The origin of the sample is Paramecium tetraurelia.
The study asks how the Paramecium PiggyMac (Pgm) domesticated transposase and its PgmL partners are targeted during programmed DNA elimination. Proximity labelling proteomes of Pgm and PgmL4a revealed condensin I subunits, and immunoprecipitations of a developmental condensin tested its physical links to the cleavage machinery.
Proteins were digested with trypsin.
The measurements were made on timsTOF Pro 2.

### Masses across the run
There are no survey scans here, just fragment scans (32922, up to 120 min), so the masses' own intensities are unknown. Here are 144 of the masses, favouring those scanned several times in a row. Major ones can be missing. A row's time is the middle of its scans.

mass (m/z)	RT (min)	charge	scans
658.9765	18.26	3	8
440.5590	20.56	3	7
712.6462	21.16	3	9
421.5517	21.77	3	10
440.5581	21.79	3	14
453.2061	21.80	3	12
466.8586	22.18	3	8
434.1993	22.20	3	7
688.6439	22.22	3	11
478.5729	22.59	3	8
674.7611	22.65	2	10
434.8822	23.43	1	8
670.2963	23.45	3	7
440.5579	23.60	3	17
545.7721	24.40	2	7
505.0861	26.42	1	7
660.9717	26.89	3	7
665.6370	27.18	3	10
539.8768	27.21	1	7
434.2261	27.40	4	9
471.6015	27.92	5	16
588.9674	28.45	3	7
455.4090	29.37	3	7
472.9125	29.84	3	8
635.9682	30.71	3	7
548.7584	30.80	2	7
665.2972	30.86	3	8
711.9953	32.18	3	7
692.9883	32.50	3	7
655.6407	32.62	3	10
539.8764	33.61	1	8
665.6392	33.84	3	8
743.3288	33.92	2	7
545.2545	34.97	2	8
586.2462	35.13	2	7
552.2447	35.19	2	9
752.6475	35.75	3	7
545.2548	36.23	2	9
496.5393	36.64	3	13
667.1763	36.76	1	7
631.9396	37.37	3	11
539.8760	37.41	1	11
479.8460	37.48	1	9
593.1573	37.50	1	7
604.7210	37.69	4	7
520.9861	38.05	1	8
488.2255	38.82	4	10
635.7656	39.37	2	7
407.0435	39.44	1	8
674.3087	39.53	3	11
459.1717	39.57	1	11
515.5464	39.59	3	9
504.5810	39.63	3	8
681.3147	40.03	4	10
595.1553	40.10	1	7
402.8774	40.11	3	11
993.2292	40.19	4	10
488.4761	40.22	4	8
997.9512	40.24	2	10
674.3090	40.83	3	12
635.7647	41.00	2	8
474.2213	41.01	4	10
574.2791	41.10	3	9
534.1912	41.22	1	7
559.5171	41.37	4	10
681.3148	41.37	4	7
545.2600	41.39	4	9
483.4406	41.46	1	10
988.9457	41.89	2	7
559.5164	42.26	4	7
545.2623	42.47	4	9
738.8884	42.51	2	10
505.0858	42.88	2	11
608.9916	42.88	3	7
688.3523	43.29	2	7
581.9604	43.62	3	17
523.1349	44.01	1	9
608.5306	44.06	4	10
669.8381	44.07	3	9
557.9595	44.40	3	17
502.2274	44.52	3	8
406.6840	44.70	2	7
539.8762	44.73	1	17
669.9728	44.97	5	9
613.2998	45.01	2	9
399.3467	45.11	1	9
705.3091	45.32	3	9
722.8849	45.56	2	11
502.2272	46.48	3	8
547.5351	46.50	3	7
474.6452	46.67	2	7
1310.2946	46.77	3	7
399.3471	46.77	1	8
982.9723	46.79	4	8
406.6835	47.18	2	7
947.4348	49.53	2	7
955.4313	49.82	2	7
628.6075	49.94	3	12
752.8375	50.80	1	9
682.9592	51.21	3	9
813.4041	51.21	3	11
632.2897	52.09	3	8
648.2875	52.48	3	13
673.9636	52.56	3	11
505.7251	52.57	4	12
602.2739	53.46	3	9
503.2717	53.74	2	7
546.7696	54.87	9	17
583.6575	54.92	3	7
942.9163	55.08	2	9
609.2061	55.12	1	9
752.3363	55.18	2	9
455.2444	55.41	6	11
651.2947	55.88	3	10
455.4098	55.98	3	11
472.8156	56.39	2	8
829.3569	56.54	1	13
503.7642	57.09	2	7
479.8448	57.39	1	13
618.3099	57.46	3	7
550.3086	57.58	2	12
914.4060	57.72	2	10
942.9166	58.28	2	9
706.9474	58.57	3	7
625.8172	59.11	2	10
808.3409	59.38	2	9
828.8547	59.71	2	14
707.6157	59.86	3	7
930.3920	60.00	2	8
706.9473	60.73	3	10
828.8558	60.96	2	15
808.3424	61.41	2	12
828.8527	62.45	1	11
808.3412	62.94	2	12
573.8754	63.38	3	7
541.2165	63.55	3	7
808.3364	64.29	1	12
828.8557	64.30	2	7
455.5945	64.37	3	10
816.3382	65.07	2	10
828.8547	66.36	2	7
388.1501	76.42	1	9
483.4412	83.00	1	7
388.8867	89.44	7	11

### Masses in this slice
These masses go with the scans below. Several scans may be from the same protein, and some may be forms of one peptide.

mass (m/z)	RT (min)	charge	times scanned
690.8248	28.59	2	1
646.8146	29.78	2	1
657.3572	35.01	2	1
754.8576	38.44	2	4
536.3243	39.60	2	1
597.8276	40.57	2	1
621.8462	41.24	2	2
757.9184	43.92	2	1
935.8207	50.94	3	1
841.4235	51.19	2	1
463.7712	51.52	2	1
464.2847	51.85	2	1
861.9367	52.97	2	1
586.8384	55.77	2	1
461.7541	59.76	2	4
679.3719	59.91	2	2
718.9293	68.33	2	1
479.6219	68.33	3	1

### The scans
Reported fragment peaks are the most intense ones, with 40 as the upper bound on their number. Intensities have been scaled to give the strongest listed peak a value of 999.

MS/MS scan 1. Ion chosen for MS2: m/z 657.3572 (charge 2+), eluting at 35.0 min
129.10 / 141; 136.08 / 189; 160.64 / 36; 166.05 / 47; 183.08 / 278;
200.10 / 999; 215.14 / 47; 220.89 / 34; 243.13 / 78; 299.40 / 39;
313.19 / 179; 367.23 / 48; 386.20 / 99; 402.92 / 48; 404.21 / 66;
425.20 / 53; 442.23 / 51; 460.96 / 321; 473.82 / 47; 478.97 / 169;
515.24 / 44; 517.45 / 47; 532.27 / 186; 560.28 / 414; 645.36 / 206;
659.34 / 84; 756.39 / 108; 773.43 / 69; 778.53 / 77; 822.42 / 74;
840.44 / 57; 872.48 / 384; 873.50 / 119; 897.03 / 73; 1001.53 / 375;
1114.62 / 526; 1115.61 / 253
Likeliest peptide: AQLEVQIQEQK, 0.99
From: Trichocyst matrix protein (GSPATT00008351001, A0CM55)
Fragment ions: 129.10 (y1-H2O), 183.08 (b2-NH3), 200.10 (b2), 215.14 (internal-LE-CO), 243.13 (internal-LE), 313.19 (b3), 386.20 (y3-H2O), 404.21 (y3), 425.20 (b4-NH3), 442.23 (b4), 515.24 (y4-NH3), 532.27 (y4), 645.36 (y5), 756.39 (y6-NH3), 773.43 (y6), 872.48 (y7), 1001.53 (y8), 1114.62 (y9)

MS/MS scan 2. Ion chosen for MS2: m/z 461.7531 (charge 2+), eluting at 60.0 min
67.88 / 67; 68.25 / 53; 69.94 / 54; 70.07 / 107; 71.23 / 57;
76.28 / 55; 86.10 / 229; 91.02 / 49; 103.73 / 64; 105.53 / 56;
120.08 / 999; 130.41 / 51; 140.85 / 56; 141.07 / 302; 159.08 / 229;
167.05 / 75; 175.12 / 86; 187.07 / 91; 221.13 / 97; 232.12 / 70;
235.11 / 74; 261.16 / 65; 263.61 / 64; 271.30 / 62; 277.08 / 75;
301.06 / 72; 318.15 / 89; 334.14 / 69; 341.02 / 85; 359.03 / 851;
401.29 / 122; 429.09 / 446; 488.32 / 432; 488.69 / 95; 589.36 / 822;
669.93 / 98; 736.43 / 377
Likeliest peptide: ADFTSLLR, 0.99
From: PHD-type domain-containing protein (GSPATT00001648001, A0D6E0)
Fragment ions: 86.10 (L/I immonium), 120.08 (F immonium), 159.08 (a2), 175.12 (y1), 187.07 (b2), 334.14 (b3), 401.29 (y3), 488.32 (y4), 589.36 (y5), 736.43 (y6)

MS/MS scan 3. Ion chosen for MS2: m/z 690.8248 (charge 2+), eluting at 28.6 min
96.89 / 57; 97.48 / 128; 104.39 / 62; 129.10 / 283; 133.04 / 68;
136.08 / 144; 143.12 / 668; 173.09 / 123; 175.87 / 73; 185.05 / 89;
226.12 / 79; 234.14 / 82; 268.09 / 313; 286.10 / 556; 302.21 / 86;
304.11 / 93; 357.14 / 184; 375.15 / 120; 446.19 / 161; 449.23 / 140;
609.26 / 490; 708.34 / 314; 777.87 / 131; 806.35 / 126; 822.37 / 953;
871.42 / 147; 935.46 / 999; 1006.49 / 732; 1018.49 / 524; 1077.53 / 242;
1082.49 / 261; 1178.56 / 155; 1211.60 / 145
Likeliest peptide: DSTAALNVC[+57.0215]NTSK, 0.99
From: Trichocyst matrix protein (GSPATT00022885001, A0E345)
Fragment ions: 129.10 (y1-H2O), 133.04 (C(cam) immonium), 173.09 (internal-TA), 185.05 (b2-H2O), 234.14 (y2), 286.10 (b3-H2O), 304.11 (b3), 357.14 (b4-H2O), 375.15 (b4), 446.19 (b5), 449.23 (y4), 609.26 (y5), 822.37 (y7), 935.46 (y8), 1006.49 (y9), 1077.53 (y10)

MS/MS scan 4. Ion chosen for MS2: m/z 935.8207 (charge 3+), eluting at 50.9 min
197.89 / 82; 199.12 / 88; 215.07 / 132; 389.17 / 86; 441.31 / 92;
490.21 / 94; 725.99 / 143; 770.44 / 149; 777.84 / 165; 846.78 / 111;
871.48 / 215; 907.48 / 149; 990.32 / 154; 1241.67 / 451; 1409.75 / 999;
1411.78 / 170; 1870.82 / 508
Likeliest peptide: TTDATPAPAPVTTTAPAPTTATPVAASTPK, 0.60
From: H15 domain-containing protein (GSPATT00028943001, A0BH91), if the peptide is right
Fragment ions: 389.17 (b4), 490.21 (b5), 770.44 (y8), 871.48 (y9), 1241.67 (y13), 1409.75 (y15)

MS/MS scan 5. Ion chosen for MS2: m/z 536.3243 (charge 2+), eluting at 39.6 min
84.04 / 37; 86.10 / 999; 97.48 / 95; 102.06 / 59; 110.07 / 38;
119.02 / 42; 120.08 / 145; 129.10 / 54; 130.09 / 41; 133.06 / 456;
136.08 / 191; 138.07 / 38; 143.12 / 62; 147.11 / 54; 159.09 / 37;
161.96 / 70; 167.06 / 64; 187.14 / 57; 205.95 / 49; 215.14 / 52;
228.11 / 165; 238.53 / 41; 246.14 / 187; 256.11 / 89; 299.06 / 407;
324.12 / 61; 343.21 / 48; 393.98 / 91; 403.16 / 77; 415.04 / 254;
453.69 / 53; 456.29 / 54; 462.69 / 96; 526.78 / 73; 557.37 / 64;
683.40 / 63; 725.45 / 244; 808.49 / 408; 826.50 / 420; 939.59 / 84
Likeliest peptide: KIILTEQIN, 0.75
From: PAS domain-containing protein (GSPATT00034272001, A0C1X8), if the peptide is right
Fragment ions: 84.04 (E-H2O immonium), 86.10 (L/I immonium), 102.06 (E immonium), 133.06 (y1), 187.14 (internal-LT-CO), 215.14 (internal-LT), 246.14 (y2), 808.49 (b7-H2O), 826.50 (b7), 939.59 (b8)

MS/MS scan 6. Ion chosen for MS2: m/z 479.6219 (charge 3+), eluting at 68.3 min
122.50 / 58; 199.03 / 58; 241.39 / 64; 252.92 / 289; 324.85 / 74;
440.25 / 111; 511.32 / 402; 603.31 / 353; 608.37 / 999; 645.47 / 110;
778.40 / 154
Likeliest peptide: TPAAVYILPPGPLK, 0.90
From: Uncharacterized protein (GSPATT00022425001, A0E1T7)
Fragment ions: 440.25 (b5), 511.32 (y5), 603.31 (b6), 608.37 (y6)

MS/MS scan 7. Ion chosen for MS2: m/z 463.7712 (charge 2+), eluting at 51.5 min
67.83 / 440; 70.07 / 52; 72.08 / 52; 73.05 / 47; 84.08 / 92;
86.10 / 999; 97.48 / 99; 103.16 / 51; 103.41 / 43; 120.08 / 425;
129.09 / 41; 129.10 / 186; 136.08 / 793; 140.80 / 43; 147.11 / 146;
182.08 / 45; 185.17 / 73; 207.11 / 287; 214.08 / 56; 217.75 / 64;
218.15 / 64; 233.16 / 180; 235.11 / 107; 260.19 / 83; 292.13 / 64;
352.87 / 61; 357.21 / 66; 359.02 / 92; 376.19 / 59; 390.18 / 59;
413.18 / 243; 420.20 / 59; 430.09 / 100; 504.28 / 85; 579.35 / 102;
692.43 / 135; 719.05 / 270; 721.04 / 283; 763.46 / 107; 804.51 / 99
Likeliest peptide: YALVGYLK, 0.99
From: DIRP domain-containing protein (GSPATT00029016001, A0BHG4)
Fragment ions: 72.08 (V immonium), 84.08 (K-NH3 immonium), 86.10 (L/I immonium), 129.10 (y1-H2O), 136.08 (Y immonium), 147.11 (y1), 207.11 (a2), 235.11 (b2), 260.19 (y2), 504.28 (b5), 579.35 (y5), 692.43 (y6), 763.46 (y7)

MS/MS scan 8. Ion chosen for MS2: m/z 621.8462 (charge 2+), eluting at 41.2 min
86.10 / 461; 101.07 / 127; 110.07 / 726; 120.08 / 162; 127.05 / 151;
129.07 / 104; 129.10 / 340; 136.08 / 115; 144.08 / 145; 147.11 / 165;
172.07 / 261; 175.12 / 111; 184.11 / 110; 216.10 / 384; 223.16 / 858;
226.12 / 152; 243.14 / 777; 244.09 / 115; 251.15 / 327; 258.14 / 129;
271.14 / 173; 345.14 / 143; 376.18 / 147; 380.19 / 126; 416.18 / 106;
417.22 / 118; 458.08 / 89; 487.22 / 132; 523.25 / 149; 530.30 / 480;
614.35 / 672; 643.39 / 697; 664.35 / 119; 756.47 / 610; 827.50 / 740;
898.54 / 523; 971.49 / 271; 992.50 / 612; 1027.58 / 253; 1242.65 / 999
Likeliest peptide: TNEAALIIQNR, 0.99
From: Uncharacterized protein (GSPATT00022425001, A0E1T7)
Fragment ions: 86.10 (L/I immonium), 101.07 (Q immonium), 175.12 (y1), 216.10 (b2), 345.14 (b3), 416.18 (b4), 417.22 (y3), 487.22 (b5), 530.30 (y4), 643.39 (y5), 756.47 (y6), 827.50 (y7), 898.54 (y8), 1027.58 (y9)

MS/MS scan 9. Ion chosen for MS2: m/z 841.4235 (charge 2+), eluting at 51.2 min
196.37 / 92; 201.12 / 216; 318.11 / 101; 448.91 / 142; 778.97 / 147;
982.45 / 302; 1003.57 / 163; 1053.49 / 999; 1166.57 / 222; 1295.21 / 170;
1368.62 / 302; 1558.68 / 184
Likeliest peptide: VTISDIATNEQTYAR, 0.90
From: a variant or close relative of Trichocyst matrix protein (GSPATT00008351001, A0CM55)
Fragment ions: 201.12 (b2), 982.45 (y8), 1053.49 (y9), 1166.57 (y10)

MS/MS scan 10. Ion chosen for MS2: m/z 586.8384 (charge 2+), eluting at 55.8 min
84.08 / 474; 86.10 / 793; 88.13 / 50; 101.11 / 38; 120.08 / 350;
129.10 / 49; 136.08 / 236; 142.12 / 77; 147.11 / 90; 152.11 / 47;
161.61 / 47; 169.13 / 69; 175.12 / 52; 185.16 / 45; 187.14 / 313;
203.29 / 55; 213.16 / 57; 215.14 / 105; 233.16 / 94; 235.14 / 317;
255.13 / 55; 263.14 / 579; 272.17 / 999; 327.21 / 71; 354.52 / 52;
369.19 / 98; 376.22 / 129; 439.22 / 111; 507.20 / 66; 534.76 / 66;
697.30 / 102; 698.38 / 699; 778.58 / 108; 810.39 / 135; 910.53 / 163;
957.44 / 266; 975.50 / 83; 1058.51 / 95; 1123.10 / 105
Likeliest peptide: YVIVPITDPR, 0.98
From: DNA-directed RNA polymerase subunit (PtRPB1, Q3SE61)
Fragment ions: 86.10 (L/I immonium), 136.08 (Y immonium), 175.12 (y1), 185.16 (internal-VI-CO), 187.14 (internal-IT-CO), 213.16 (internal-VI), 215.14 (internal-IT), 235.14 (a2), 263.14 (b2), 272.17 (y2), 369.19 (y3-H2O), 376.22 (b3), 698.38 (y6), 910.53 (y8)

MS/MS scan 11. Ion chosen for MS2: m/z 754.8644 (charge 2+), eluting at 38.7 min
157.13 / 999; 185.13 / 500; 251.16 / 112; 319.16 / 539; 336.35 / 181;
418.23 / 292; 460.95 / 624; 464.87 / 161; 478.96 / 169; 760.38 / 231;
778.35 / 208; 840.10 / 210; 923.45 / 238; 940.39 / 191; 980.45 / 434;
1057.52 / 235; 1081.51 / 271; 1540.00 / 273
Likeliest peptide: ALENTGYDQVVGDK, 0.99
From: NmrA-like domain-containing protein (GSPATT00021126001, A0DWR6)
Fragment ions: 157.13 (a2), 185.13 (b2), 319.16 (y3), 418.23 (y4), 760.38 (y7), 923.45 (y8), 1081.51 (y10)

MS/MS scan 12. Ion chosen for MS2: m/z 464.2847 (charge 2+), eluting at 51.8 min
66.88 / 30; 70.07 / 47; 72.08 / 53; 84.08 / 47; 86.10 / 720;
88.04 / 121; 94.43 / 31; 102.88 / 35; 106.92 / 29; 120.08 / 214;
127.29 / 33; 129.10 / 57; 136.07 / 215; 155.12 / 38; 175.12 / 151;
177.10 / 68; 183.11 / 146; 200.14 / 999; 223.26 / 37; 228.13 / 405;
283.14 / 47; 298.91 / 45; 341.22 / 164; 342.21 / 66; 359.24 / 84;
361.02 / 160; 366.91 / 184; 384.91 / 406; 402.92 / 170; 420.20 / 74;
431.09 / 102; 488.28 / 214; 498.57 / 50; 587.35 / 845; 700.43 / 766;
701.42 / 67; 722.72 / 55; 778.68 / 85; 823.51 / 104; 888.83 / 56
Likeliest peptide: NLIVELAR, 0.80
From: CCHC-type domain-containing protein (GSPATT00015793001, A0DD17), if the peptide is right
Fragment ions: 72.08 (V immonium), 86.10 (L/I immonium), 175.12 (y1), 200.14 (a2), 228.13 (b2), 341.22 (b3), 342.21 (y3-NH3), 359.24 (y3), 488.28 (y4), 587.35 (y5), 700.43 (y6)

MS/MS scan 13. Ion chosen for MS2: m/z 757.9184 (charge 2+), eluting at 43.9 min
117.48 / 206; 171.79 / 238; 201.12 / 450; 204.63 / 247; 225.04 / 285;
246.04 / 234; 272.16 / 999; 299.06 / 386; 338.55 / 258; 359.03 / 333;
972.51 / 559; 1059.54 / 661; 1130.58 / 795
Likeliest peptide: SLALASTNQAVINGR, 0.90
From: UBC core domain-containing protein (GSPATT00031793001, A0BSP4)
Fragment ions: 201.12 (b2), 272.16 (b3), 972.51 (y9), 1059.54 (y10), 1130.58 (y11)

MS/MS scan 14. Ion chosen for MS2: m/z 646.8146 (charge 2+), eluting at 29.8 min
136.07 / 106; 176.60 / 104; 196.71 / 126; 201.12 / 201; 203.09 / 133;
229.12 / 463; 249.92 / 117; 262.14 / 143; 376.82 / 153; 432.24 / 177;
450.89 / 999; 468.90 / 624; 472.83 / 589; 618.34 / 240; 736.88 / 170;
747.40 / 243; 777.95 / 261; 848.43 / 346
Likeliest peptide: IDSETESVGIDK, 0.99
From: Ammonium transporter AmtB-like domain-containing protein (GSPATT00004776001, A0BIN7)
Fragment ions: 201.12 (a2), 229.12 (b2), 262.14 (y2), 432.24 (y4), 618.34 (y6), 747.40 (y7), 848.43 (y8)

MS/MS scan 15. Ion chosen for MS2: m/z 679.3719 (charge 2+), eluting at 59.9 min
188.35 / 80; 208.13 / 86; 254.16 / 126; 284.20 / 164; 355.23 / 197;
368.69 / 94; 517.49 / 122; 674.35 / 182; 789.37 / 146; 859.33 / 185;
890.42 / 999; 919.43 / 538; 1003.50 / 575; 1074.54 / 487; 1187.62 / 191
Likeliest peptide: GLLAITDGLNENK, 0.99
From: UBC core domain-containing protein (GSPATT00031793001, A0BSP4)
Fragment ions: 284.20 (b3), 355.23 (b4), 674.35 (y6), 789.37 (y7), 890.42 (y8), 1003.50 (y9), 1074.54 (y10), 1187.62 (y11)

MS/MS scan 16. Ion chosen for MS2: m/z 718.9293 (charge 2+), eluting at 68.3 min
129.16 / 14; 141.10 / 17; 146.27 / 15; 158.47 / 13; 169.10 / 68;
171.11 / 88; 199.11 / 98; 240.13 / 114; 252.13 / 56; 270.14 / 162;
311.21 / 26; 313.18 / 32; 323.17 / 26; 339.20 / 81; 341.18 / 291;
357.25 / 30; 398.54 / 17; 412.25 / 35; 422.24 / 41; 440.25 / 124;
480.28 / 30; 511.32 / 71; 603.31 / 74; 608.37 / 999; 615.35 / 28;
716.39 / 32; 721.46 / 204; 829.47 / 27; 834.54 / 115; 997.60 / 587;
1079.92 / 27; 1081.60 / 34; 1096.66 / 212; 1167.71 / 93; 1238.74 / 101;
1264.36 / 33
Same neutral mass as scan 6, in a different charge state and at about the same time. The peaks in common include that scan's b5, b6, y5 and y6.
Likeliest peptide: TPAAVYILPPGPLK, 0.99
From: Uncharacterized protein (GSPATT00022425001, A0E1T7)
Fragment ions: 141.10 (internal-PA-CO), 169.10 (internal-PA), 171.11 (a2), 199.11 (b2), 240.13 (internal-PAA), 252.13 (b3-H2O), 270.14 (b3), 313.18 (a4), 323.17 (b4-H2O), 339.20 (internal-PAAV), 341.18 (b4), 357.25 (y3), 412.25 (a5), 422.24 (b5-H2O), 440.25 (b5), 511.32 (y5), 603.31 (b6), 608.37 (y6), 615.35 (internal-PAAVYI), 716.39 (b7), 721.46 (y7), 834.54 (y8), 997.60 (y9), 1167.71 (y11), 1238.74 (y12)

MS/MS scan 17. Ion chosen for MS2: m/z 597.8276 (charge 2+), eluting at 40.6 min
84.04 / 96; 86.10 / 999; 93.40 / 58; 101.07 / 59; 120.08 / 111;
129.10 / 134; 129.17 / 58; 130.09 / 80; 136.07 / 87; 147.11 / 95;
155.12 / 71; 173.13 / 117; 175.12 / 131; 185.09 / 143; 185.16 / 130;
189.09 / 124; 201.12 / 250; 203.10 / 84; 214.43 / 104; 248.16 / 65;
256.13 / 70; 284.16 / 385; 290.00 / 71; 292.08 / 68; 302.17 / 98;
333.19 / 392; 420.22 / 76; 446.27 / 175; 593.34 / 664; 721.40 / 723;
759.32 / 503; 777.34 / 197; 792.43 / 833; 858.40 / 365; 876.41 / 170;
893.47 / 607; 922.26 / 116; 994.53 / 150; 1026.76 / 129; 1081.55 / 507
Likeliest peptide: LSTTAQFIASR, 0.99
From: a variant or close relative of Trichocyst matrix protein (GSPATT00008351001, A0CM55)
Fragment ions: 84.04 (Q-NH3 immonium), 86.10 (L/I immonium), 101.07 (Q immonium), 120.08 (F immonium), 173.13 (a2), 175.12 (y1), 185.09 (internal-TT-H2O), 189.09 (internal-ST), 201.12 (b2), 203.10 (internal-TT), 284.16 (b3-H2O), 302.17 (b3), 333.19 (y3), 446.27 (y4), 593.34 (y5), 721.40 (y6), 792.43 (y7), 893.47 (y8), 994.53 (y9), 1081.55 (y10)

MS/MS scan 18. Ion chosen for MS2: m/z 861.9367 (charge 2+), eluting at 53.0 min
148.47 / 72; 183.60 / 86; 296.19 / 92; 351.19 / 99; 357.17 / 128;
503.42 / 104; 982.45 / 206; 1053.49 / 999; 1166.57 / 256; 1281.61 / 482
Likeliest peptide: VTIQDIATNEQTYAR, 0.90
From: Trichocyst matrix protein (GSPATT00008351001, A0CM55)
Fragment ions: 296.19 (b3-H2O), 982.45 (y8), 1053.49 (y9), 1166.57 (y10), 1281.61 (y11)

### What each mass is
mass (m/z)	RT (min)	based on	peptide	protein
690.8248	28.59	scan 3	DSTAALNVC[+57.0215]NTSK	Trichocyst matrix protein (A0E345)
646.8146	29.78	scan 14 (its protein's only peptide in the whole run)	IDSETESVGIDK	Ammonium transporter AmtB-like domain-containing protein (A0BIN7) (rests on one peptide)
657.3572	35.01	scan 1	AQLEVQIQEQK	Trichocyst matrix protein (A0CM55)
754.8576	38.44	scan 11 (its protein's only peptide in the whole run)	ALENTGYDQVVGDK	NmrA-like domain-containing protein (A0DWR6) (rests on one peptide)
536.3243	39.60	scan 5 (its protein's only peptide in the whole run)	KIILTEQIN (uncertain)	PAS domain-containing protein (A0C1X8), if the peptide is right (rests on one peptide)
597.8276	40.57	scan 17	LSTTAQFIASR	a variant or close relative of Trichocyst matrix protein (A0CM55)
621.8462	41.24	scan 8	TNEAALIIQNR	Uncharacterized protein (A0E1T7)
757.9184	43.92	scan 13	SLALASTNQAVINGR	UBC core domain-containing protein (A0BSP4)
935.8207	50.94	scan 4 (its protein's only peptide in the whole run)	TTDATPAPAPVTTTAPAPTTATPVAASTPK (uncertain)	H15 domain-containing protein (A0BH91), if the peptide is right (rests on one peptide)
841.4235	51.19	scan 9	VTISDIATNEQTYAR	a variant or close relative of Trichocyst matrix protein (A0CM55)
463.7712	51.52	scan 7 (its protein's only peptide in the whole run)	YALVGYLK	DIRP domain-containing protein (A0BHG4) (rests on one peptide)
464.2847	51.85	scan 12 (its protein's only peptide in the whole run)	NLIVELAR (uncertain)	CCHC-type domain-containing protein (A0DD17), if the peptide is right (rests on one peptide)
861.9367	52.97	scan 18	VTIQDIATNEQTYAR	Trichocyst matrix protein (A0CM55)
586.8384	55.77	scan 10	YVIVPITDPR	PtRPB1
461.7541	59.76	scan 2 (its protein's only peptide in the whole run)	ADFTSLLR	PHD-type domain-containing protein (A0D6E0) (rests on one peptide)
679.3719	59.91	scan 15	GLLAITDGLNENK	UBC core domain-containing protein (A0BSP4)
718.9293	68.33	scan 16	TPAAVYILPPGPLK	Uncharacterized protein (A0E1T7)
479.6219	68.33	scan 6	TPAAVYILPPGPLK	Uncharacterized protein (A0E1T7)

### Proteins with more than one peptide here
- Scans 1, 9, 17 and 18: 4 peptides of Trichocyst matrix protein (GSPATT00008351001, A0CM55) or of its close relatives.
- Scans 6, 8 and 16: 2 peptides of Uncharacterized protein (GSPATT00022425001, A0E1T7). These scans cover residues 52-76 of its 156 residues.
- Scans 13 and 15: 2 peptides of UBC core domain-containing protein (GSPATT00031793001, A0BSP4). These scans cover residues 1216-1228 and 1363-1377 of its 1435 residues.